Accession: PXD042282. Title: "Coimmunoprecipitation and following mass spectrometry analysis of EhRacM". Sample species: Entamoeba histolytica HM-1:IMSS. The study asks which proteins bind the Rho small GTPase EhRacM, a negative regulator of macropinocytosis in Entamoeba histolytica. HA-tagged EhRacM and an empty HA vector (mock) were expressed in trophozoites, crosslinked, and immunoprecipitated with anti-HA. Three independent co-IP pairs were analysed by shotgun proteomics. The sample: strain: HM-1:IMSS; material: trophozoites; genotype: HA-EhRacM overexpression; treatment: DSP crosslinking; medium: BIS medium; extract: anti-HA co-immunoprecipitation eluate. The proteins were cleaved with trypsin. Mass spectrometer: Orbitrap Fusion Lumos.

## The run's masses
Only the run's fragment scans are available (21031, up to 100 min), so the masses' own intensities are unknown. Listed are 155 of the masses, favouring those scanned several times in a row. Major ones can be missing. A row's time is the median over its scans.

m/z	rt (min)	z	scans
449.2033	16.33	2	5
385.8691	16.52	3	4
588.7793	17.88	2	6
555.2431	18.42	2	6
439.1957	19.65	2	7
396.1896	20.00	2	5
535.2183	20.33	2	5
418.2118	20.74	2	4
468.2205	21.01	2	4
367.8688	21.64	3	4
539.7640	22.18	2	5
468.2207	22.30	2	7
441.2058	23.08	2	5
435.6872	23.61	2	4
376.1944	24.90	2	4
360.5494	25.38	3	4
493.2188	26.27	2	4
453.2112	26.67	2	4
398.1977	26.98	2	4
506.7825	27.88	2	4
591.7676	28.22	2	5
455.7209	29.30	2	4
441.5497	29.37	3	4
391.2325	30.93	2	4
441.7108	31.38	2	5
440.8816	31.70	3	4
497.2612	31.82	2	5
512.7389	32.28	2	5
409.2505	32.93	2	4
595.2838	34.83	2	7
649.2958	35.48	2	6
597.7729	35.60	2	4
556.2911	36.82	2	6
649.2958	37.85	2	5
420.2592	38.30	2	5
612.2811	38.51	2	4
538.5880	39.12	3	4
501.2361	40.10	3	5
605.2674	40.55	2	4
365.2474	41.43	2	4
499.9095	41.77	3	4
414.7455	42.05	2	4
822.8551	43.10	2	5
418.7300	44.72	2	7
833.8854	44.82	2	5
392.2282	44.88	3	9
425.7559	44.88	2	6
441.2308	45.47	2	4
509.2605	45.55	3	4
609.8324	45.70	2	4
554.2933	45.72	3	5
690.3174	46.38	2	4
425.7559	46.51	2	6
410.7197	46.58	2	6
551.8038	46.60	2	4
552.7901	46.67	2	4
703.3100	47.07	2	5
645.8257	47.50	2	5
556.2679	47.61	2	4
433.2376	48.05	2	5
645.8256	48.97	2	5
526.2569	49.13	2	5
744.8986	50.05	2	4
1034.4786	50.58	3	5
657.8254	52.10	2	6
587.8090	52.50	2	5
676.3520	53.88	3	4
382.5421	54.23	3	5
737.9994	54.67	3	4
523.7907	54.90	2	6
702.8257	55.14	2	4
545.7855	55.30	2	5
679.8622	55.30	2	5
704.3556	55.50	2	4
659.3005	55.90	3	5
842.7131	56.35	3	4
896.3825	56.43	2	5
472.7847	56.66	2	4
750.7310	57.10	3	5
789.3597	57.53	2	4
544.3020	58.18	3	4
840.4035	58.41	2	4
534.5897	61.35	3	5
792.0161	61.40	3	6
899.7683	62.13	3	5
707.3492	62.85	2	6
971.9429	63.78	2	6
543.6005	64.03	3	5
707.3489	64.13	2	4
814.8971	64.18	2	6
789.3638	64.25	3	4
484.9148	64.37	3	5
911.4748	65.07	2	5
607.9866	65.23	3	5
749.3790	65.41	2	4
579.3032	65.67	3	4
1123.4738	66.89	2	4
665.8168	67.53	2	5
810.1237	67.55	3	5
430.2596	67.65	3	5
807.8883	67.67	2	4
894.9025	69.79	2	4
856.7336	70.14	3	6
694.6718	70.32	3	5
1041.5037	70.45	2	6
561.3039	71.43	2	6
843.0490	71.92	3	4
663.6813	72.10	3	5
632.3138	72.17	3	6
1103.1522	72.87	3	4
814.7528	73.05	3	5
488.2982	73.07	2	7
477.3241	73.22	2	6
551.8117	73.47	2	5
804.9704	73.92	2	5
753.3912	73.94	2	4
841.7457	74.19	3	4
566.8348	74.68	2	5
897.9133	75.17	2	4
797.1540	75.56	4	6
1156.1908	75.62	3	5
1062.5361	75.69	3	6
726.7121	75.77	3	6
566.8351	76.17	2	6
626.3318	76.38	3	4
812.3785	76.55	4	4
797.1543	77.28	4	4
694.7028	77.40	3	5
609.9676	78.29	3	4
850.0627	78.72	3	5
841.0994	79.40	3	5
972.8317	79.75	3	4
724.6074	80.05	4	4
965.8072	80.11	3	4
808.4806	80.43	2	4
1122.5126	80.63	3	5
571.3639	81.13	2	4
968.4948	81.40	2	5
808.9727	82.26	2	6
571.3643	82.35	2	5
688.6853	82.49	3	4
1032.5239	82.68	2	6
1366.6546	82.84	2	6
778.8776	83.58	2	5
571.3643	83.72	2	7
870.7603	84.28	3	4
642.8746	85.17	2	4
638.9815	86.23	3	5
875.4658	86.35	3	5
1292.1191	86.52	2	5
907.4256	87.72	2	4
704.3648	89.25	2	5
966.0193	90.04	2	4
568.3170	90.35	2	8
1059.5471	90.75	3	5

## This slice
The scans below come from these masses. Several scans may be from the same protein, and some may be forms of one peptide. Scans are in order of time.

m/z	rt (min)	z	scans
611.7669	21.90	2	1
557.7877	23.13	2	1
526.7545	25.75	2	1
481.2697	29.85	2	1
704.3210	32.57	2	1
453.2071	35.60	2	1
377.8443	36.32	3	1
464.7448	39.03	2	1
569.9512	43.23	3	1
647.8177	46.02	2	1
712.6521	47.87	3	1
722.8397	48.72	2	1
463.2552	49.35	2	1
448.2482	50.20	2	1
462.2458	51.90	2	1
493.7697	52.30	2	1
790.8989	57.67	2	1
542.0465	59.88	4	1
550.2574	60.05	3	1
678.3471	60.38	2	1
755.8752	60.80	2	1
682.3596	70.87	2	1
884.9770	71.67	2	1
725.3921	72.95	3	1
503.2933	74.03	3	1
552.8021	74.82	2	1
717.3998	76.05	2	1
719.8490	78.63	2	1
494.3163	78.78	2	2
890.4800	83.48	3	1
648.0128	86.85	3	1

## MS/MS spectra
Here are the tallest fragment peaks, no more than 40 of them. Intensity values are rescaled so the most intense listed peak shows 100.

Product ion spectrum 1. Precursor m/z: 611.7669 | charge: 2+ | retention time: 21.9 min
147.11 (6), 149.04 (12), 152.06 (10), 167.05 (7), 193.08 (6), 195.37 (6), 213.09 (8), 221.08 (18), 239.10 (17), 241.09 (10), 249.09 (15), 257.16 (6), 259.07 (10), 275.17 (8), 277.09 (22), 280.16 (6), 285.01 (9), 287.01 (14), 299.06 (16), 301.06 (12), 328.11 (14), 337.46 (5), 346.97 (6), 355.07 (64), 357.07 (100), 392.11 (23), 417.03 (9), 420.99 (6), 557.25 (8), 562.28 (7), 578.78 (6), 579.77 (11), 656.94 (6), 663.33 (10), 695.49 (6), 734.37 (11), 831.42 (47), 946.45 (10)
Peptide call: M[Oxidation]EDPATSAEQK, high
Ions assigned:
* 147.11 = y(1)
* 213.09 = b(2)-CH4SO
* 249.09 = a(2)
* 257.16 = y(2)-H2O
* 259.07 = b(2)-H2O
* 275.17 = y(2)
* 277.09 = b(2)
* 328.11 = b(3)-CH4SO
* 392.11 = b(3)
* 557.25 = int(PATSAE)
* 562.28 = y(5)
* 579.77 = precursor-CH4SO++
* 663.33 = y(6)
* 734.37 = y(7)
* 831.42 = y(8)
* 946.45 = y(9)

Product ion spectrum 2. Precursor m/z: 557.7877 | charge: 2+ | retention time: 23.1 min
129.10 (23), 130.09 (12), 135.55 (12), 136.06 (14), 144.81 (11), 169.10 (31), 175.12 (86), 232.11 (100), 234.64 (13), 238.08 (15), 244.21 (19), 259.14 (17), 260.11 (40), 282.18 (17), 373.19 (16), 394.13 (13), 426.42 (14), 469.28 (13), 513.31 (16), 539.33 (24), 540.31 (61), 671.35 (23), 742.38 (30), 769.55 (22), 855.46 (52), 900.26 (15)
Peptide call: C[Carbamidomethyl]VLAASGHTAK, fairly high
Ions assigned:
* 129.10 = y(1)-H2O
* 130.09 = y(1)-NH3
* 232.11 = a(2)
* 260.11 = b(2)
* 373.19 = b(3)
* 671.35 = y(7)
* 742.38 = y(8)
* 855.46 = y(9)

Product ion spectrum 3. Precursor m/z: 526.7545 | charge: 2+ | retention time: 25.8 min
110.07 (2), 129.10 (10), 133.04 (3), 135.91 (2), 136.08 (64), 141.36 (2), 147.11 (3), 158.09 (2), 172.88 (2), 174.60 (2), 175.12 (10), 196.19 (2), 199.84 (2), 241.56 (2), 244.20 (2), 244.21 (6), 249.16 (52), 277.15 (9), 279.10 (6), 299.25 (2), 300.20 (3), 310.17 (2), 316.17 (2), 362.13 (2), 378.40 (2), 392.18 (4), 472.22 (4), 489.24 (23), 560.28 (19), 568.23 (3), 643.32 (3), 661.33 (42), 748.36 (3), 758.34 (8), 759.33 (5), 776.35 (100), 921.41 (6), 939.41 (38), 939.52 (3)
Peptide call: IYDTAGQER, high
Ions assigned:
* 136.08 = imm(Y)
* 158.09 = y(1)-NH3
* 175.12 = y(1)
* 249.16 = a(2)
* 277.15 = b(2)
* 279.10 = int(YD)
* 392.18 = b(3)
* 472.22 = y(4)-NH3
* 489.24 = y(4)
* 560.28 = y(5)
* 643.32 = y(6)-H2O
* 661.33 = y(6)
* 758.34 = y(7)-H2O
* 776.35 = y(7)
* 921.41 = y(8)-H2O
* 939.41 = y(8)

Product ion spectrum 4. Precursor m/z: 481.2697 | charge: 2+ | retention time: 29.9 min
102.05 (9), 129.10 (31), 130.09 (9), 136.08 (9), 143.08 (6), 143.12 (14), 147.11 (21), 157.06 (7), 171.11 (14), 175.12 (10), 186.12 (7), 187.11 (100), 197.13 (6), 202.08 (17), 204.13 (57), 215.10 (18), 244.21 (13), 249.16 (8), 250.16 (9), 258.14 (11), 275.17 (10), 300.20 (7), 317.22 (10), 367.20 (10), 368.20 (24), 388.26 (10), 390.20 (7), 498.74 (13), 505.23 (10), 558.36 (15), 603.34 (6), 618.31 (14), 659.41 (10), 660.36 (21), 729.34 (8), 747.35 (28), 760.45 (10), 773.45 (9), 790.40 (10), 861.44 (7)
Peptide call: SNTTAVAIGK, high
Ions assigned:
* 129.10 = y(1)-H2O
* 130.09 = y(1)-NH3
* 143.12 = int(AV-CO)
* 147.11 = y(1)
* 171.11 = int(AV)
* 186.12 = y(2)-H2O
* 187.11 = y(2)-NH3
* 202.08 = b(2)
* 204.13 = y(2)
* 317.22 = y(3)
* 388.26 = y(4)
* 558.36 = y(6)
* 659.41 = y(7)
* 760.45 = y(8)
Probable second peptide in the scan: DVELDDQK (2+, m/z 481.23): b(2) 215.10, y(2) 275.17, y(3) 390.20, y(4) 505.23, y(5) 618.31, y(6) 747.35

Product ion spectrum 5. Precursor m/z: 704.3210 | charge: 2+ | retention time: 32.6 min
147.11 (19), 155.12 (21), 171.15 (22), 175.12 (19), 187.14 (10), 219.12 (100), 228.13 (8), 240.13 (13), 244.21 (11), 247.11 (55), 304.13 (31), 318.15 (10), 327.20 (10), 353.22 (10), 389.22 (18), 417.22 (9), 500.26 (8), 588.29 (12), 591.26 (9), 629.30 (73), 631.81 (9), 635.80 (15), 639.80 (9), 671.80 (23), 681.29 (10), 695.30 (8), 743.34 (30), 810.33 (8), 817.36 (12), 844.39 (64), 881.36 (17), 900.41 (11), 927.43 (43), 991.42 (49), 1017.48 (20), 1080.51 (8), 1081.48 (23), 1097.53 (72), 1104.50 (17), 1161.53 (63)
Peptide call: M[Oxidation]VGIM[Oxidation]TNPNNER, high
Ions assigned:
* 175.12 = y(1)
* 219.12 = a(2)
* 240.13 = b(3)-CH4SO
* 247.11 = b(2)
* 304.13 = b(3)
* 318.15 = int(GIM[Oxidation])
* 353.22 = b(4)-CH4SO
* 389.22 = a(4)
* 417.22 = b(4)
* 500.26 = b(5)-CH4SO
* 629.30 = y(5)
* 743.34 = y(6)
* 844.39 = y(7)
* 927.43 = y(8)-CH4SO
* 991.42 = y(8)
* 1097.53 = y(10)-CH4SO
* 1104.50 = y(9)
* 1161.53 = y(10)

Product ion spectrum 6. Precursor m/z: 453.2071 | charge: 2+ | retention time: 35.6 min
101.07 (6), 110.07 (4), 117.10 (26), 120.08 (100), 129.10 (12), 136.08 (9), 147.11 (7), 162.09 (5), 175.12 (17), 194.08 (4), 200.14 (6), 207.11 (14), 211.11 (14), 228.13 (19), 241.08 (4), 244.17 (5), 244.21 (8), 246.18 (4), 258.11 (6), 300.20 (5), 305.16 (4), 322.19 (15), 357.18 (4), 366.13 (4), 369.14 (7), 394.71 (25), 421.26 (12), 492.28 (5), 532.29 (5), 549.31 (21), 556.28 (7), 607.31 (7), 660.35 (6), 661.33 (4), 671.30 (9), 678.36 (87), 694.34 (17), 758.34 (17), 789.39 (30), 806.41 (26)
Peptide call: FSDYM[Oxidation]VK, high
Ions assigned:
* 120.08 = imm(F)
* 129.10 = y(1)-H2O
* 136.08 = imm(Y)
* 147.11 = y(1)
* 207.11 = a(2)
* 246.18 = y(2)
* 366.13 = int(SDY)
* 492.28 = y(4)-CH4SO
* 556.28 = y(4)
* 607.31 = y(5)-CH4SO
* 671.30 = y(5)
* 694.34 = y(6)-CH4SO
* 758.34 = y(6)
Probable second peptide in the scan: VQEQVFR (2+, m/z 453.25): y(1) 175.12, b(2) 228.13, y(2) 322.19, b(3) 357.18, y(3) 421.26, y(4) 549.31, y(5) 678.36, y(6) 806.41

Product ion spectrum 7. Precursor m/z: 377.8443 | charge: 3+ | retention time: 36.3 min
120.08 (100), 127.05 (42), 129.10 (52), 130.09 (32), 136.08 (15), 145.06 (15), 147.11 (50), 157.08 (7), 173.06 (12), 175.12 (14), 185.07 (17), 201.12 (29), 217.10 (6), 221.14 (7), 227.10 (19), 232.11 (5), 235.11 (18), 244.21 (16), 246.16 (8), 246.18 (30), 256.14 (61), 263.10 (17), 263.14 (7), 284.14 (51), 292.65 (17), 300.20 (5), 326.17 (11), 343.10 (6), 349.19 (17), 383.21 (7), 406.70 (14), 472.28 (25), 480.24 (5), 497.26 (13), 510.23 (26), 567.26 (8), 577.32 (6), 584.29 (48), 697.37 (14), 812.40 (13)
Peptide call: GDFDLSNHAR, high
Ions assigned:
* 120.08 = imm(F)
* 145.06 = a(2)
* 173.06 = b(2)
* 175.12 = y(1)
* 201.12 = int(LS)
* 235.11 = int(DF-CO)
* 246.16 = y(2)
* 263.10 = int(DF)
* 292.65 = y(5)++
* 349.19 = y(6)++
* 383.21 = y(3)
* 406.70 = y(7)++
* 480.24 = y(8)++
* 497.26 = y(4)
* 567.26 = y(5)-NH3
* 584.29 = y(5)
* 697.37 = y(6)
* 812.40 = y(7)

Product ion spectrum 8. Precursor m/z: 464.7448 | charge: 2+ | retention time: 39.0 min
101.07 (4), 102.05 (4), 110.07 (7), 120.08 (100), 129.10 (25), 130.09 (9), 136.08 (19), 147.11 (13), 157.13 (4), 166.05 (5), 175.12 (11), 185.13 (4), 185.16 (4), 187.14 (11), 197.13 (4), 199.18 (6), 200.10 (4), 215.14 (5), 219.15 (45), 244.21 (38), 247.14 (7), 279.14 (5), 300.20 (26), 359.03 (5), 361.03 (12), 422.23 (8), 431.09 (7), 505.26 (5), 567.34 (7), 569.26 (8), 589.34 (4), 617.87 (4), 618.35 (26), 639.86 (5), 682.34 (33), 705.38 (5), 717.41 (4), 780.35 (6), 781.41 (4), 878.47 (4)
Peptide call: FVLM[Oxidation]STSK, high
Ions assigned:
* 120.08 = imm(F)
* 129.10 = y(1)-H2O
* 130.09 = y(1)-NH3
* 147.11 = y(1)
* 219.15 = a(2)
* 247.14 = b(2)
* 422.23 = y(4)
* 505.26 = y(5)-CH4SO
* 569.26 = y(5)
* 618.35 = y(6)-CH4SO
* 682.34 = y(6)
* 717.41 = y(7)-CH4SO
* 781.41 = y(7)

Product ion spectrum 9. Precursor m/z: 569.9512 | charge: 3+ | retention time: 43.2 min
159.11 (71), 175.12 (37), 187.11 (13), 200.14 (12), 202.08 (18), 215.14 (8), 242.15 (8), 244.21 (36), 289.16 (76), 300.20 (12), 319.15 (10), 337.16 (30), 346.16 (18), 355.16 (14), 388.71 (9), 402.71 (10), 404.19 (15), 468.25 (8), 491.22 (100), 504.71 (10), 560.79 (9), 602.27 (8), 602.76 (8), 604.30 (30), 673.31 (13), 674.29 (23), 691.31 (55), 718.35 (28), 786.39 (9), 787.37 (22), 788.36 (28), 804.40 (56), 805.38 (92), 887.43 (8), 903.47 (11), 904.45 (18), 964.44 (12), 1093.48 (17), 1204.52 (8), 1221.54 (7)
Peptide call: QAHPQELVSNISDNR, high
Ions assigned:
* 159.11 = int(VS-CO)
* 175.12 = y(1)
* 187.11 = int(VS)
* 202.08 = int(SN)
* 289.16 = y(2)
* 319.15 = b(3)-H2O
* 337.16 = b(3)
* 346.16 = b(6)++
* 355.16 = int(PQE)
* 402.71 = b(7)++
* 404.19 = y(3)
* 468.25 = int(PQEL)
* 491.22 = y(4)
* 604.30 = y(5)
* 673.31 = b(6)-H2O
* 674.29 = b(6)-NH3
* 691.31 = b(6)
* 718.35 = y(6)
* 786.39 = b(7)-H2O
* 787.37 = b(7)-NH3
* 788.36 = y(7)-NH3
* 804.40 = b(7)
* 805.38 = y(7)
* 887.43 = y(8)-NH3
* 903.47 = b(8)
* 904.45 = y(8)

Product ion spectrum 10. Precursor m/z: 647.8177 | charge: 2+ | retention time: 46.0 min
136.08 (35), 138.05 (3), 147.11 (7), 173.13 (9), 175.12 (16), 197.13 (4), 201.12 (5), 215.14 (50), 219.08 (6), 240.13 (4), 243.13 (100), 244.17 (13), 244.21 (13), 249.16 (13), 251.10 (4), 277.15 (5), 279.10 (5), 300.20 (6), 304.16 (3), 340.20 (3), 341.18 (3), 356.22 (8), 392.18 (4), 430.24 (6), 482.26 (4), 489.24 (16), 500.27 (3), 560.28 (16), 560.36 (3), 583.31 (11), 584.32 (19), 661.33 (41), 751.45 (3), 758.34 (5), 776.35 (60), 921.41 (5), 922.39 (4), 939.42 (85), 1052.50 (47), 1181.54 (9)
Relative to scan 3, this peptide measures about 242.13 Da heavier. The peaks in common include scan 3's y(1), y(4), y(5), y(6), y(7) and y(8).
Peptide call: LEIYDTAGQER, high
Ions assigned:
* 136.08 = imm(Y)
* 175.12 = y(1)
* 215.14 = a(2)
* 243.13 = b(2)
* 249.16 = int(IY-CO)
* 251.10 = int(YD-CO)
* 277.15 = int(IY)
* 279.10 = int(YD)
* 304.16 = y(2)
* 356.22 = b(3)
* 392.18 = int(IYD)
* 489.24 = y(4)
* 560.28 = y(5)
* 661.33 = y(6)
* 758.34 = y(7)-H2O
* 776.35 = y(7)
* 921.41 = y(8)-H2O
* 922.39 = y(8)-NH3
* 939.42 = y(8)
* 1052.50 = y(9)
* 1181.54 = y(10)

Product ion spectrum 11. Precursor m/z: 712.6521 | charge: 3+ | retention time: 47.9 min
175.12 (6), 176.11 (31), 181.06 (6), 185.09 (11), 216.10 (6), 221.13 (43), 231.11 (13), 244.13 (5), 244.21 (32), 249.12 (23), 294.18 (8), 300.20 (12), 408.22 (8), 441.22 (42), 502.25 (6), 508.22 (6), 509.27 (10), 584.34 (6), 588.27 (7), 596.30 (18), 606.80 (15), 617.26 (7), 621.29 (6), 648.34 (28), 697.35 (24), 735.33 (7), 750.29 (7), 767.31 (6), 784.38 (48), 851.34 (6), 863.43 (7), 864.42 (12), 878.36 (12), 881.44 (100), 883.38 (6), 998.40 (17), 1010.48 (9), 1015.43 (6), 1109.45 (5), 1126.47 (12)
Peptide call: FTEDKFDDQEPSTSTNFK, high
Ions assigned:
* 185.09 = int(PS)
* 216.10 = int(TN)
* 221.13 = a(2)
* 231.11 = b(2)-H2O
* 244.13 = int(DK)
* 249.12 = b(2)
* 294.18 = y(2)
* 408.22 = y(3)
* 441.22 = y(8)++
* 509.27 = y(4)
* 588.27 = int(PSTSTN)
* 596.30 = y(5)
* 621.29 = b(5)
* 697.35 = y(6)
* 784.38 = y(7)
* 863.43 = y(8)-H2O
* 864.42 = y(8)-NH3
* 881.44 = y(8)
* 883.38 = b(7)
* 998.40 = b(8)
* 1010.48 = y(9)
* 1109.45 = b(9)-NH3
* 1126.47 = b(9)

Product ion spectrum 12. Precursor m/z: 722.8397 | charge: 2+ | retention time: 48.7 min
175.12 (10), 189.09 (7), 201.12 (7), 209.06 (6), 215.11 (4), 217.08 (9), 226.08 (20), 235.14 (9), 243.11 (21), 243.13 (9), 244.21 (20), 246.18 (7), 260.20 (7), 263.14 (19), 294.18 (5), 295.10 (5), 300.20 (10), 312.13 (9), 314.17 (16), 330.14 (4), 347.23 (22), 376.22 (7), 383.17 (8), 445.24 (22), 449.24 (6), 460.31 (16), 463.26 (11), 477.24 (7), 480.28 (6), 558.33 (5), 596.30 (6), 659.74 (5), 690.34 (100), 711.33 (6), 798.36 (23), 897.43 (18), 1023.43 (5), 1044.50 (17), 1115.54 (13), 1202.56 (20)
Peptide call: NQSAFVSDTNSFK, high
Ions assigned:
* 215.11 = a(2)
* 226.08 = b(2)-NH3
* 243.11 = b(2)
* 294.18 = y(2)
* 312.13 = b(3)-H2O
* 330.14 = b(3)
* 383.17 = b(4)-H2O
* 596.30 = y(5)
* 711.33 = y(6)
* 798.36 = y(7)
* 897.43 = y(8)
* 1044.50 = y(9)
* 1115.54 = y(10)
* 1202.56 = y(11)

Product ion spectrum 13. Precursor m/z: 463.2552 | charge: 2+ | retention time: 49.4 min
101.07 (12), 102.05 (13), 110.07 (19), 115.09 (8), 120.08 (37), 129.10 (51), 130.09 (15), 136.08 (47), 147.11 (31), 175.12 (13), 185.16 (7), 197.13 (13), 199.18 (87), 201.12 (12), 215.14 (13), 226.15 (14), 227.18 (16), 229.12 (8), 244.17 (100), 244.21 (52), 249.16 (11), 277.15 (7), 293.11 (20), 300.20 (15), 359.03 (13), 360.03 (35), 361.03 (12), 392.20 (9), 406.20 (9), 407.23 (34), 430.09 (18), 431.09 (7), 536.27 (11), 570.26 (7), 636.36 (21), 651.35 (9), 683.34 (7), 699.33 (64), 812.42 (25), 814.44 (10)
Peptide call: LLYEYPK, high
Ions assigned:
* 102.05 = imm(E)
* 129.10 = y(1)-H2O
* 130.09 = y(1)-NH3
* 136.08 = imm(Y)
* 147.11 = y(1)
* 199.18 = a(2)
* 226.15 = y(2)-H2O
* 227.18 = b(2)
* 244.17 = y(2)
* 249.16 = int(LY-CO)
* 277.15 = int(LY)
* 293.11 = int(YE)
* 406.20 = int(LYE)
* 407.23 = y(3)
* 536.27 = y(4)
* 699.33 = y(5)
* 812.42 = y(6)

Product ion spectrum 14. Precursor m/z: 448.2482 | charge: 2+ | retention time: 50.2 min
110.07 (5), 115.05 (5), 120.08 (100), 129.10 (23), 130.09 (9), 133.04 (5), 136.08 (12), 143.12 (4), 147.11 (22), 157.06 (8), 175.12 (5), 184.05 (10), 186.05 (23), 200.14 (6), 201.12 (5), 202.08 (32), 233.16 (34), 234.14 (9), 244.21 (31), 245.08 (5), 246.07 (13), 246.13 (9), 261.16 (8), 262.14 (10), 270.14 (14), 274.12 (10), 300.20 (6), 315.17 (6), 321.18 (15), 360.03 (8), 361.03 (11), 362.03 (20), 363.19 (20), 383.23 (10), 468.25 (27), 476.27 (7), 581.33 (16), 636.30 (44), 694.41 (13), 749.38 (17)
Peptide call: SNLLFSSK, high
Ions assigned:
* 120.08 = imm(F)
* 129.10 = y(1)-H2O
* 130.09 = y(1)-NH3
* 147.11 = y(1)
* 202.08 = b(2)
* 233.16 = int(LF-CO)
* 234.14 = y(2)
* 261.16 = int(LF)
* 315.17 = b(3)
* 321.18 = y(3)
* 468.25 = y(4)
* 581.33 = y(5)
* 694.41 = y(6)
* 749.38 = b(7)

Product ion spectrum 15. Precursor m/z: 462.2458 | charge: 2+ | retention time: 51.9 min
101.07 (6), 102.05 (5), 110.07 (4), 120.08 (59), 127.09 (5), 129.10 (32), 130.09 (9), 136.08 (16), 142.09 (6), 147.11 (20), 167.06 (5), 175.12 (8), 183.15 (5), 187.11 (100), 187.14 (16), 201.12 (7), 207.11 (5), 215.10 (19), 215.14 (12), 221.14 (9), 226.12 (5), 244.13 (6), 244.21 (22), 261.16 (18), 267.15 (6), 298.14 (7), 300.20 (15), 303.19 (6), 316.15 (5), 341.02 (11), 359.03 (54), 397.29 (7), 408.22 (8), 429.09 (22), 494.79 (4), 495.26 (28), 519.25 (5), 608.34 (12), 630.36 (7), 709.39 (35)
Peptide call: DVTLSFNK, high
Ions assigned:
* 120.08 = imm(F)
* 129.10 = y(1)-H2O
* 130.09 = y(1)-NH3
* 147.11 = y(1)
* 187.11 = a(2)
* 187.14 = int(TL-CO)
* 201.12 = int(VT)
* 215.10 = b(2)
* 215.14 = int(TL)
* 244.13 = y(2)-NH3
* 261.16 = y(2)
* 298.14 = b(3)-H2O
* 316.15 = b(3)
* 408.22 = y(3)
* 495.26 = y(4)
* 608.34 = y(5)
* 709.39 = y(6)

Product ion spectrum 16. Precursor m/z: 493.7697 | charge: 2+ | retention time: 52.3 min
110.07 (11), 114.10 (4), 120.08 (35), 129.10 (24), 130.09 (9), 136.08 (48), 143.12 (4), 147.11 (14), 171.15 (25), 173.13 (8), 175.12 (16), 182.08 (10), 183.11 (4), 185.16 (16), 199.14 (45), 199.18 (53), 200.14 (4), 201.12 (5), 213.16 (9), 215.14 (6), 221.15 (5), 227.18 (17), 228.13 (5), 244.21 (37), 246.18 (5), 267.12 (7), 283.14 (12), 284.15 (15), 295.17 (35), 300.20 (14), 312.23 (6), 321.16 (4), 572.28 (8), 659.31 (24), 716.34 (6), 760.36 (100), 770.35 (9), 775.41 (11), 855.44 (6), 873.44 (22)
Peptide call: ILTSSFYR, high
Ions assigned:
* 120.08 = imm(F)
* 136.08 = imm(Y)
* 175.12 = y(1)
* 199.18 = a(2)
* 215.14 = int(LT)
* 227.18 = b(2)
* 321.16 = y(2)-NH3
* 572.28 = y(4)
* 659.31 = y(5)
* 760.36 = y(6)
* 855.44 = y(7)-H2O
* 873.44 = y(7)

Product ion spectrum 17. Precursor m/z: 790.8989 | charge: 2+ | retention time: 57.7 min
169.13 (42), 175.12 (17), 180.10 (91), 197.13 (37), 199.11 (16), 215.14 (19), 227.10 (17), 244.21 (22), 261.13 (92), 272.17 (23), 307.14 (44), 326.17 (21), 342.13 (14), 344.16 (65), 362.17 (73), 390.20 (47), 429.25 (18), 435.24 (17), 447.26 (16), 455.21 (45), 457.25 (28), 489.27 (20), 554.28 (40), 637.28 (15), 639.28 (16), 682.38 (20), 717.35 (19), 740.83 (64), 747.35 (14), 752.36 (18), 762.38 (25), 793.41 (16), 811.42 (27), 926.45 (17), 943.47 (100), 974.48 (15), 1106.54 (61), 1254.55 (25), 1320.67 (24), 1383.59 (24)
Peptide call: LM[Oxidation]TIYPVEEVKEN, high
Ions assigned:
* 197.13 = b(2)-CH4SO
* 215.14 = int(TI)
* 261.13 = b(2)
* 326.17 = int(PVE)
* 344.16 = b(3)-H2O
* 362.17 = b(3)
* 390.20 = y(3)
* 455.21 = int(PVEE)
* 457.25 = b(4)-H2O
* 489.27 = y(4)
* 554.28 = int(PVEEV)
* 682.38 = int(PVEEVK)
* 747.35 = y(6)
* 926.45 = y(8)-NH3
* 943.47 = y(8)
* 1106.54 = y(9)
* 1320.67 = y(11)

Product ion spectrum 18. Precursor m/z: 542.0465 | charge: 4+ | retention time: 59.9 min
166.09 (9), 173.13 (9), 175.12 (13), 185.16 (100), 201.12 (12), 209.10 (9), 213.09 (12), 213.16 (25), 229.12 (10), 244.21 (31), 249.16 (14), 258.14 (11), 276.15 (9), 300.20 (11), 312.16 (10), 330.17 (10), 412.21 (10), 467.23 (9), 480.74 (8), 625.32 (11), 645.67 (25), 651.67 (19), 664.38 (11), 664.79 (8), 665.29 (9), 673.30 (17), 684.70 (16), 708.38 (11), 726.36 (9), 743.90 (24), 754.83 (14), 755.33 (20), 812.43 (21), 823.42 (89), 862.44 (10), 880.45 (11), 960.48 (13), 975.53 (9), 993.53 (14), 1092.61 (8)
Peptide call: LVETVHALTQLHPTTTFEK, high
Ions assigned:
* 173.13 = int(TV-CO)
* 185.16 = a(2)
* 201.12 = int(TV)
* 209.10 = int(HA)
* 213.16 = b(2)
* 229.12 = int(VE)
* 258.14 = y(2)-H2O
* 276.15 = y(2)
* 312.16 = int(VET-H2O)
* 330.17 = int(VET)
* 412.21 = y(7)++
* 467.23 = int(ETVH)
* 480.74 = y(8)++
* 625.32 = y(5)
* 651.67 = y(17)+++
* 684.70 = y(18)+++
* 708.38 = y(12)++
* 726.36 = y(6)
* 743.90 = y(13)++
* 812.43 = y(14)++
* 823.42 = y(7)
* 960.48 = y(8)
* 1092.61 = b(10)

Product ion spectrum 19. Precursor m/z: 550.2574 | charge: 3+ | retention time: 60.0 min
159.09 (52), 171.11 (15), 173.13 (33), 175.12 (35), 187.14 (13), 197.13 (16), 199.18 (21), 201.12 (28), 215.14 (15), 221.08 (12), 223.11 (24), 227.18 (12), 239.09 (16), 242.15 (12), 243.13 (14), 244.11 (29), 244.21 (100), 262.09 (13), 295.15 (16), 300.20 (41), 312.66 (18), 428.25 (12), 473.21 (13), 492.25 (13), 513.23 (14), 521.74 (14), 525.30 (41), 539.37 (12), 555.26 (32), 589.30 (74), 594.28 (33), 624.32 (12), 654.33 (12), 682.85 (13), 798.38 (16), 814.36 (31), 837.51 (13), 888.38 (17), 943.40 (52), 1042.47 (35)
Peptide call: LSYGWVEC[Carbamidomethyl]VGHADR, high
Ions assigned:
* 159.09 = imm(W)
* 173.13 = a(2)
* 175.12 = y(1)
* 201.12 = b(2)
* 513.23 = y(9)-NH3++
* 521.74 = y(9)++
* 555.26 = y(5)
* 654.33 = y(6)
* 814.36 = y(7)
* 943.40 = y(8)
* 1042.47 = y(9)

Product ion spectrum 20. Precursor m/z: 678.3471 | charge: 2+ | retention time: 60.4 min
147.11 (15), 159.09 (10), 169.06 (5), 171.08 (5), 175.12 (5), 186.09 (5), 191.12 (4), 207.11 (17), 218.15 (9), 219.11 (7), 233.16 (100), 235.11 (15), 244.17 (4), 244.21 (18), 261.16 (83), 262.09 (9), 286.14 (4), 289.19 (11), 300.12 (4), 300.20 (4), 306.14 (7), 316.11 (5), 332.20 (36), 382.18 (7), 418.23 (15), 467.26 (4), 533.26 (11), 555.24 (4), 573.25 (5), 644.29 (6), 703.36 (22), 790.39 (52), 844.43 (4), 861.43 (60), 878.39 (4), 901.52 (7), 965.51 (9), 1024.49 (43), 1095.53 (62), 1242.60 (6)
Peptide call: LFAYASGLDEAAK, high
Ions assigned:
* 147.11 = y(1)
* 191.12 = int(FA-CO)
* 207.11 = int(AY-CO)
* 218.15 = y(2)
* 219.11 = int(FA)
* 233.16 = a(2)
* 235.11 = int(AY)
* 261.16 = b(2)
* 286.14 = int(GLD)
* 289.19 = y(3)
* 306.14 = int(AYA)
* 316.11 = int(DEA)
* 332.20 = b(3)
* 382.18 = int(FAY)
* 418.23 = y(4)
* 533.26 = y(5)
* 703.36 = y(7)
* 790.39 = y(8)
* 861.43 = y(9)
* 1024.49 = y(10)
* 1095.53 = y(11)
* 1242.60 = y(12)

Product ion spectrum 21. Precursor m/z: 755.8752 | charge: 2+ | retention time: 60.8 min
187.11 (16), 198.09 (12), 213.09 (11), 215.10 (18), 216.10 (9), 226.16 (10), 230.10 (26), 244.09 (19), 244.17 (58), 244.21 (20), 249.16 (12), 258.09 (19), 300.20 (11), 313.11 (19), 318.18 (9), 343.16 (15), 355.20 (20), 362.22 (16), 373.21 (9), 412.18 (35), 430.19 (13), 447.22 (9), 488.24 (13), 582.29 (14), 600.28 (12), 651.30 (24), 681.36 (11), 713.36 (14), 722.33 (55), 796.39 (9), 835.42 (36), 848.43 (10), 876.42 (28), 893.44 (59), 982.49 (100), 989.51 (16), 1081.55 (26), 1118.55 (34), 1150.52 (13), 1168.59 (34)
Peptide call: VDQSVFIAYDEPK, high
Ions assigned:
* 187.11 = a(2)
* 198.09 = int(QS-H2O)
* 215.10 = b(2)
* 216.10 = int(QS)
* 226.16 = y(2)-H2O
* 244.09 = int(DQ)
* 244.17 = y(2)
* 343.16 = b(3)
* 355.20 = y(3)-H2O
* 373.21 = y(3)
* 412.18 = b(4)-H2O
* 430.19 = b(4)
* 488.24 = y(4)
* 651.30 = y(5)
* 722.33 = y(6)
* 835.42 = y(7)
* 982.49 = y(8)
* 1081.55 = y(9)
* 1168.59 = y(10)
Probable second peptide in the scan: YLIEHGYLEPC[Carbamidomethyl]PDVTYNGK (3+, m/z 756.69): y(3) 318.18, y(5) 582.29, y(6) 681.36, b(6) 713.36, y(7) 796.39, b(7) 876.42, y(8) 893.44, b(8) 989.51, b(9) 1118.55, y(10) 1150.52

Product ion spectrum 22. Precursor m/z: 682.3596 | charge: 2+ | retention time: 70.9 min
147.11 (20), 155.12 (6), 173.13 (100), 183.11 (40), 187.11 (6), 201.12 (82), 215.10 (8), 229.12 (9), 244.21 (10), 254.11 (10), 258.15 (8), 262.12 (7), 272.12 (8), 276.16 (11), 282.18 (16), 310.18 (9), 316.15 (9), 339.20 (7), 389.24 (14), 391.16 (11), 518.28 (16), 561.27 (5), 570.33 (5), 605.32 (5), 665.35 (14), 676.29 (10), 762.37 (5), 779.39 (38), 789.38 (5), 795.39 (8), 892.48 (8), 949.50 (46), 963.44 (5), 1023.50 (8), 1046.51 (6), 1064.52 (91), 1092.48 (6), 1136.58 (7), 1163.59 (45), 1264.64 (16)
Peptide call: VTVDGINFEIEK, high
Ions assigned:
* 147.11 = y(1)
* 173.13 = a(2)
* 183.11 = b(2)-H2O
* 187.11 = int(VD-CO)
* 201.12 = b(2)
* 215.10 = int(VD)
* 258.15 = y(2)-H2O
* 262.12 = int(NF)
* 272.12 = int(VDG)
* 276.16 = y(2)
* 282.18 = b(3)-H2O
* 316.15 = int(TVD)
* 389.24 = y(3)
* 391.16 = int(NFE)
* 518.28 = y(4)
* 665.35 = y(5)
* 762.37 = y(6)-NH3
* 779.39 = y(6)
* 892.48 = y(7)
* 949.50 = y(8)
* 1046.51 = y(9)-H2O
* 1064.52 = y(9)
* 1163.59 = y(10)
* 1264.64 = y(11)

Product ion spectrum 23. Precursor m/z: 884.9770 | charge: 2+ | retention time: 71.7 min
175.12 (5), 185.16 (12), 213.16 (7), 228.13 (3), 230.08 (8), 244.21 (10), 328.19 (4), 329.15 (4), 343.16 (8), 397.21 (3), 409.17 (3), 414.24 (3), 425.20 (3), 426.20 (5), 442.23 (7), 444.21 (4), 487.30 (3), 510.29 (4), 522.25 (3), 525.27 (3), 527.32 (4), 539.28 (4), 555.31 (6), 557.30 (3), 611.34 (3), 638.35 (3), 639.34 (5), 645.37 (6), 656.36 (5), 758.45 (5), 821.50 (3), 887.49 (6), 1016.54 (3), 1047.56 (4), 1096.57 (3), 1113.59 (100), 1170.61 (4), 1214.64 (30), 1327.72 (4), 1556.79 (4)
Peptide call: LVDNLTPEELSAAIQR, high
Ions assigned:
* 175.12 = y(1)
* 185.16 = a(2)
* 213.16 = b(2)
* 228.13 = int(NL)
* 230.08 = int(DN)
* 328.19 = b(3)
* 329.15 = int(VDN)
* 343.16 = int(DNL)
* 414.24 = a(4)
* 425.20 = b(4)-NH3
* 442.23 = b(4)
* 444.21 = int(DNLT)
* 487.30 = y(4)
* 527.32 = a(5)
* 555.31 = b(5)
* 557.30 = y(10)++
* 638.35 = b(6)-H2O
* 639.34 = b(6)-NH3
* 645.37 = y(6)
* 656.36 = b(6)
* 758.45 = y(7)
* 887.49 = y(8)
* 1016.54 = y(9)
* 1096.57 = y(10)-NH3
* 1113.59 = y(10)
* 1214.64 = y(11)
* 1327.72 = y(12)
* 1556.79 = y(14)

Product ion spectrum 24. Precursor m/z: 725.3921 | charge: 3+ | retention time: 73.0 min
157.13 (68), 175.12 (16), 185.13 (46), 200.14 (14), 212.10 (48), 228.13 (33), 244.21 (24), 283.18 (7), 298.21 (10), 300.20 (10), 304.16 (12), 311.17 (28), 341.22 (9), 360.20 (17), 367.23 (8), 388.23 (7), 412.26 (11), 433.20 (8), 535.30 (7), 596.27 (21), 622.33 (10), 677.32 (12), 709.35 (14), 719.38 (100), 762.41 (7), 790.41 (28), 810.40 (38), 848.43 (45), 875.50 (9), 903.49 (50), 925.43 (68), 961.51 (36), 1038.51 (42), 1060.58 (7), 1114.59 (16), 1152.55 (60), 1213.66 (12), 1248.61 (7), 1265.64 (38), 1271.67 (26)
Peptide call: KVYGDNIIPNVIEPSFGVGR, high
Ions assigned:
* 175.12 = y(1)
* 311.17 = int(PNV)
* 341.22 = int(NII)
* 360.20 = y(7)++
* 388.23 = y(4)
* 535.30 = y(5)
* 622.33 = y(6)
* 677.32 = b(6)
* 719.38 = y(7)
* 762.41 = a(7)
* 790.41 = b(7)
* 848.43 = y(8)
* 875.50 = a(8)
* 903.49 = b(8)
* 961.51 = y(9)
* 1060.58 = y(10)
* 1114.59 = b(10)
* 1213.66 = b(11)
* 1271.67 = y(12)
Probable second peptide in the scan: AILNLDTLYEER (2+, m/z 725.38): b(2) 185.13, b(3) 298.21, y(2) 304.16, b(4) 412.26, y(3) 433.20, y(4) 596.27, y(5) 709.35, y(6) 810.40, y(7) 925.43, y(8) 1038.51, y(9) 1152.55, y(10) 1265.64

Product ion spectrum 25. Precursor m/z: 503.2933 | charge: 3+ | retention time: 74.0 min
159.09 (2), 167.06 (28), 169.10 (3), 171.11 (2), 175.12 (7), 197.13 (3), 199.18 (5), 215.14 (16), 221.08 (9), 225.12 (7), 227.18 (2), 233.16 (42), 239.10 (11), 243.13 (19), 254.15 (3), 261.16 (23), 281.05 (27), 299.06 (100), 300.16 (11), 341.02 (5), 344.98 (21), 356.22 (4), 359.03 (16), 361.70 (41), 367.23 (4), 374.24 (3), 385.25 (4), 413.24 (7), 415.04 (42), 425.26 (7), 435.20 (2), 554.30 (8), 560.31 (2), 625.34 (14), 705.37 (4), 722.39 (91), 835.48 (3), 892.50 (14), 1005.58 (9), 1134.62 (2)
Peptide call: FLIELGIPAEHIR, high
Ions assigned:
* 169.10 = int(PA)
* 171.11 = int(LG)
* 175.12 = y(1)
* 199.18 = int(LI-CO)
* 215.14 = int(IE-CO)
* 225.12 = int(IE-H2O)
* 227.18 = int(LI)
* 233.16 = a(2)
* 243.13 = int(IE)
* 261.16 = b(2)
* 300.16 = int(ELG)
* 356.22 = int(LIE)
* 361.70 = y(6)++
* 374.24 = b(3)
* 413.24 = int(IELG)
* 425.26 = y(3)
* 435.20 = int(PAEH)
* 554.30 = y(4)
* 625.34 = y(5)
* 705.37 = y(6)-NH3
* 722.39 = y(6)
* 835.48 = y(7)
* 892.50 = y(8)
* 1005.58 = y(9)
* 1134.62 = y(10)

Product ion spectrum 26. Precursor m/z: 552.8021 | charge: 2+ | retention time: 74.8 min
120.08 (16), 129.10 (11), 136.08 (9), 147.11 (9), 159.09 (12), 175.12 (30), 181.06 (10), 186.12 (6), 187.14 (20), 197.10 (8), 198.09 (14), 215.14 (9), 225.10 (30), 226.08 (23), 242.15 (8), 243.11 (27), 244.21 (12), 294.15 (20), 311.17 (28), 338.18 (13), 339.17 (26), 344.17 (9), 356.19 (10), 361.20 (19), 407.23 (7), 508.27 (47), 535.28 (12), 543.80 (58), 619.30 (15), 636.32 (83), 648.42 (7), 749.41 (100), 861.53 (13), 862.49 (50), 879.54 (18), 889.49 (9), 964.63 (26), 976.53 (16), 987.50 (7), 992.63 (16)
Peptide call: QNILQFWR, high
Ions assigned:
* 120.08 = imm(F)
* 159.09 = imm(W)
* 175.12 = y(1)
* 225.10 = b(2)-H2O
* 226.08 = b(2)-NH3
* 242.15 = int(LQ)
* 243.11 = b(2)
* 338.18 = b(3)-H2O
* 339.17 = b(3)-NH3
* 344.17 = y(2)-NH3
* 356.19 = b(3)
* 361.20 = y(2)
* 508.27 = y(3)
* 543.80 = precursor-H2O++
* 619.30 = y(4)-NH3
* 636.32 = y(4)
* 749.41 = y(5)
* 862.49 = y(6)
* 976.53 = y(7)

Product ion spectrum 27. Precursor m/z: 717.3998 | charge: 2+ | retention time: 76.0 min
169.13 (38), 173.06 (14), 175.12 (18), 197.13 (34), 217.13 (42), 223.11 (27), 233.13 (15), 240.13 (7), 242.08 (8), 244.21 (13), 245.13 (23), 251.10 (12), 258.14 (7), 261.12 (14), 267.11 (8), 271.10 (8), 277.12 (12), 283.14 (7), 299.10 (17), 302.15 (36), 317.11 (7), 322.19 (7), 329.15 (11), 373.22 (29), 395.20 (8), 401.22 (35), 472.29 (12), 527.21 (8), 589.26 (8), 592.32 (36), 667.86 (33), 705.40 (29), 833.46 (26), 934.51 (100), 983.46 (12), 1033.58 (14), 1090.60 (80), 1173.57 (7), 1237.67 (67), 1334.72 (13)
Peptide call: VPFGVTQIGNVFR, high
Ions assigned:
* 169.13 = a(2)
* 175.12 = y(1)
* 197.13 = b(2)
* 217.13 = int(PF-CO)
* 240.13 = int(GVT-H2O)
* 245.13 = int(PF)
* 258.14 = int(GVT)
* 302.15 = int(PFG)
* 322.19 = y(2)
* 373.22 = a(4)
* 401.22 = b(4)
* 592.32 = y(5)
* 667.86 = y(12)++
* 705.40 = y(6)
* 833.46 = y(7)
* 934.51 = y(8)
* 1033.58 = y(9)
* 1090.60 = y(10)
* 1237.67 = y(11)
* 1334.72 = y(12)

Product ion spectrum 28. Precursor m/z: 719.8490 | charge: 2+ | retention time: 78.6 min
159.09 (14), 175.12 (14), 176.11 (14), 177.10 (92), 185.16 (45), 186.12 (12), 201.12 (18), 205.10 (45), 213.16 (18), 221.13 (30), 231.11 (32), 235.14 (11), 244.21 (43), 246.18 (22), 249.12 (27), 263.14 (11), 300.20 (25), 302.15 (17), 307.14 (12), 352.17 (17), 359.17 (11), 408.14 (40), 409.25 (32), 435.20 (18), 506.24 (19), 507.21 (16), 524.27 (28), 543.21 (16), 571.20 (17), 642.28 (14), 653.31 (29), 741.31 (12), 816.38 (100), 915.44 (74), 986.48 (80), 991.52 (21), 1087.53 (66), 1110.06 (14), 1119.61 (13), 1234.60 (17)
Peptide call: GFFTAVYEDYVK, high
Ions assigned:
* 177.10 = a(2)
* 205.10 = b(2)
* 221.13 = int(FT-CO)
* 231.11 = int(FT-H2O)
* 235.14 = int(VY-CO)
* 246.18 = y(2)
* 249.12 = int(FT)
* 263.14 = int(VY)
* 352.17 = b(3)
* 408.14 = int(YED)
* 409.25 = y(3)
* 435.20 = b(4)-H2O
* 506.24 = b(5)-H2O
* 507.21 = int(VYED)
* 524.27 = y(4)
* 571.20 = int(YEDY)
* 653.31 = y(5)
* 816.38 = y(6)
* 915.44 = y(7)
* 986.48 = y(8)
* 1087.53 = y(9)
* 1234.60 = y(10)

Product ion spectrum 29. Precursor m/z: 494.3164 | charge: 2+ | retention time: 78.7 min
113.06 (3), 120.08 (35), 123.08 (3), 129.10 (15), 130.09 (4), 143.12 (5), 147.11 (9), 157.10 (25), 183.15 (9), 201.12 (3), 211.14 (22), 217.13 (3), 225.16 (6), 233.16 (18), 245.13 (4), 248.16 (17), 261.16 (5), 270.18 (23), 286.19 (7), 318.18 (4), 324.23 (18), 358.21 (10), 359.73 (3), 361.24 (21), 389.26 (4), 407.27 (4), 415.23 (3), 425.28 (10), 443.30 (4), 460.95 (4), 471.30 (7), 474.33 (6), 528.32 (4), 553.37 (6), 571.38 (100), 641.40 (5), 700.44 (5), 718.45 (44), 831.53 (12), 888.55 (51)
Peptide call: VGLFPLLTK, high
Ions assigned:
* 120.08 = imm(F)
* 129.10 = a(2)
* 130.09 = y(1)-NH3
* 147.11 = y(1)
* 157.10 = b(2)
* 183.15 = int(PL-CO)
* 211.14 = int(PL)
* 217.13 = int(FP-CO)
* 233.16 = int(LF-CO)
* 245.13 = int(FP)
* 248.16 = y(2)
* 261.16 = int(LF)
* 270.18 = b(3)
* 286.19 = y(5)++
* 318.18 = int(GLF)
* 324.23 = int(PLL)
* 358.21 = int(LFP)
* 359.73 = y(6)++
* 361.24 = y(3)
* 407.27 = y(7)-H2O++
* 415.23 = int(GLFP)
* 425.28 = int(PLLT)
* 471.30 = int(LFPL)
* 474.33 = y(4)
* 553.37 = y(5)-H2O
* 571.38 = y(5)
* 700.44 = y(6)-H2O
* 718.45 = y(6)
* 831.53 = y(7)
* 888.55 = y(8)

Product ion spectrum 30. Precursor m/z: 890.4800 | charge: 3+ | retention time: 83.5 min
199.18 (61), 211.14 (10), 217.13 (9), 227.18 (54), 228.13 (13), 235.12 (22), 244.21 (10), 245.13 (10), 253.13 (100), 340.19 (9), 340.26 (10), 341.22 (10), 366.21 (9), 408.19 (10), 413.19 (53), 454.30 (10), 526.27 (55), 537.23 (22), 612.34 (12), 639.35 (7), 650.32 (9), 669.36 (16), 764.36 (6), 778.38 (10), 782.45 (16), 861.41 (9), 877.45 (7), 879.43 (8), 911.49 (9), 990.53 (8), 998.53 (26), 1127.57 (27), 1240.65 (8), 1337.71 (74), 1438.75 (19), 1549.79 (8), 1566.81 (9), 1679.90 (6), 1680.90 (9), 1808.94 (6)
Peptide call: IILNPFYELQTPIESEGLNTHIK, high
Ions assigned:
* 199.18 = a(2)
* 211.14 = int(PI)
* 217.13 = int(PF-CO)
* 227.18 = b(2)
* 228.13 = int(LN)
* 245.13 = int(PF)
* 340.19 = int(PIE)
* 340.26 = b(3)
* 341.22 = int(ILN)
* 408.19 = int(PFY)
* 454.30 = b(4)
* 537.23 = int(PFYE)
* 612.34 = y(5)
* 650.32 = int(PFYEL)
* 669.36 = y(12)++
* 778.38 = int(PFYELQ)
* 782.45 = y(7)
* 911.49 = y(8)
* 990.53 = b(8)
* 998.53 = y(9)
* 1127.57 = y(10)
* 1240.65 = y(11)
* 1337.71 = y(12)
* 1438.75 = y(13)
* 1549.79 = y(14)-NH3
* 1566.81 = y(14)
* 1679.90 = y(15)
* 1680.90 = y(15) iso1
* 1808.94 = y(16)

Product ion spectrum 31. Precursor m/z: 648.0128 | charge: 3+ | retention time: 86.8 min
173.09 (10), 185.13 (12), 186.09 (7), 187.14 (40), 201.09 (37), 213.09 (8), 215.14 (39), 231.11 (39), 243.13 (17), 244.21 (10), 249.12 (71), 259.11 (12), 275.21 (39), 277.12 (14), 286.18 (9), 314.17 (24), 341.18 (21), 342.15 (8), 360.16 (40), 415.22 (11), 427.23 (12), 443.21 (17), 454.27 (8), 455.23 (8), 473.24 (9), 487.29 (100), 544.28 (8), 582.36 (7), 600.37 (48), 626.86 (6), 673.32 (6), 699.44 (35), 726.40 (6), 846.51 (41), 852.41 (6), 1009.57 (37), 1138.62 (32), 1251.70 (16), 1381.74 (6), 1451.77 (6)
Peptide call: EFTLAEIEYFVLPDKK, high
Ions assigned:
* 173.09 = int(AE-CO)
* 185.13 = int(LA)
* 187.14 = int(TL-CO)
* 201.09 = int(AE)
* 213.09 = int(PD)
* 215.14 = int(TL)
* 243.13 = int(EI)
* 249.12 = a(2)
* 259.11 = b(2)-H2O
* 275.21 = y(2)
* 277.12 = b(2)
* 286.18 = int(TLA)
* 314.17 = int(LAE)
* 341.18 = int(PDK)
* 360.16 = b(3)-H2O
* 415.22 = int(TLAE)
* 443.21 = int(AEIE)
* 454.27 = int(LPDK)
* 473.24 = b(4)-H2O
* 487.29 = y(4)
* 544.28 = b(5)-H2O
* 582.36 = y(5)-H2O
* 600.37 = y(5)
* 673.32 = b(6)-H2O
* 699.44 = y(6)
* 726.40 = y(12)++
* 846.51 = y(7)
* 1009.57 = y(8)
* 1138.62 = y(9)
* 1251.70 = y(10)
* 1451.77 = y(12)

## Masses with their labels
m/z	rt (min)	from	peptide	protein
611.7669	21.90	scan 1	M[Oxidation]EDPATSAEQK	glycine--tRNA ligase (C4LXL0)
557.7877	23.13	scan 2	C[Carbamidomethyl]VLAASGHTAK	glycine--tRNA ligase (C4LXL0)
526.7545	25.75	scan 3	IYDTAGQER	Rab family GTPase (C4LYX3)
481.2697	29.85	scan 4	SNTTAVAIGK	glycine--tRNA ligase (C4LXL0)
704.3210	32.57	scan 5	M[Oxidation]VGIM[Oxidation]TNPNNER	B30.2/SPRY domain-containing protein (C4M9E4)
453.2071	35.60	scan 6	FSDYM[Oxidation]VK	glycine--tRNA ligase (C4LXL0)
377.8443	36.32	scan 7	GDFDLSNHAR	glycine--tRNA ligase (C4LXL0)
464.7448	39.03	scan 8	FVLM[Oxidation]STSK	Sedlin, putative (C4M5M8)
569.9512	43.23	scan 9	QAHPQELVSNISDNR	B30.2/SPRY domain-containing protein (C4M9E4)
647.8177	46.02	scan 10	LEIYDTAGQER	Rab family GTPase (C4LYX3)
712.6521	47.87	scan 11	FTEDKFDDQEPSTSTNFK	Rab family GTPase (C4LYX3)
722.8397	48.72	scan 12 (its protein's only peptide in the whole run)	NQSAFVSDTNSFK	DNA-directed RNA polymerase III subunit RPC3 (C4LSV6) (rests on one peptide)
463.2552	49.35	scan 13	LLYEYPK	Sedlin, putative (C4M5M8)
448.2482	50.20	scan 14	SNLLFSSK	B30.2/SPRY domain-containing protein (C4M9E4)
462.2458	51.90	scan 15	DVTLSFNK	glycine--tRNA ligase (C4LXL0)
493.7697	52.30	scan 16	ILTSSFYR	Rab family GTPase (C4LYX3)
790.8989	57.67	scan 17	LM[Oxidation]TIYPVEEVKEN	glycine--tRNA ligase (C4LXL0)
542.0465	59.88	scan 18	LVETVHALTQLHPTTTFEK	glycine--tRNA ligase (C4LXL0)
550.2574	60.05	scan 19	LSYGWVEC[Carbamidomethyl]VGHADR	glycine--tRNA ligase (C4LXL0)
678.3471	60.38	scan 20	LFAYASGLDEAAK	glycine--tRNA ligase (C4LXL0)
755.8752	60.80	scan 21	VDQSVFIAYDEPK	glycine--tRNA ligase (C4LXL0)
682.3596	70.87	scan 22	VTVDGINFEIEK	glycine--tRNA ligase (C4LXL0)
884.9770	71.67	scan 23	LVDNLTPEELSAAIQR	glycine--tRNA ligase (C4LXL0)
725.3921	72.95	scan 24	KVYGDNIIPNVIEPSFGVGR	glycine--tRNA ligase (C4LXL0)
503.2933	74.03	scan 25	FLIELGIPAEHIR	glycine--tRNA ligase (C4LXL0)
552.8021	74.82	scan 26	QNILQFWR	glycine--tRNA ligase (C4LXL0)
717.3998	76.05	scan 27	VPFGVTQIGNVFR	glycine--tRNA ligase (C4LXL0)
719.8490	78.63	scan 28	GFFTAVYEDYVK	Sedlin, putative (C4M5M8)
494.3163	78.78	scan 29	VGLFPLLTK	glycine--tRNA ligase (C4LXL0)
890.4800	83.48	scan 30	IILNPFYELQTPIESEGLNTHIK	Sedlin, putative (C4M5M8)
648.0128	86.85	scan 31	EFTLAEIEYFVLPDKK	glycine--tRNA ligase (C4LXL0)

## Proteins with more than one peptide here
- Scans 1, 2, 4, 6, 7, 15, 17, 18, 19, 20, 21, 22, 23, 24, 25, 26, 27, 29 and 31: 19 peptides of glycine--tRNA ligase (EHI_073460, C4LXL0). These scans cover residues 55-62, 83-100, 122-132, 141-156, 215-227, 241-256, 312-324, 347-370, 374-386, 390-397, 411-423, 438-449, 460-479, 512-520, 543-552 and 596-627 of its 627 residues.
- Scans 3, 10, 11 and 16: 4 peptides of Rab family GTPase (EHI_117890, C4LYX3). These scans cover residues 31-48, 65-75 and 78-85 of its 203 residues.
- Scans 5, 9 and 14: 3 peptides of B30.2/SPRY domain-containing protein (EHI_091560, C4M9E4). These scans cover residues 77-91, 124-135 and 291-298 of its 369 residues.
- Scans 8, 13, 28 and 30: 4 peptides of Sedlin, putative (EHI_122820, C4M5M8). These scans cover residues 15-21, 81-88 and 94-128 of its 137 residues.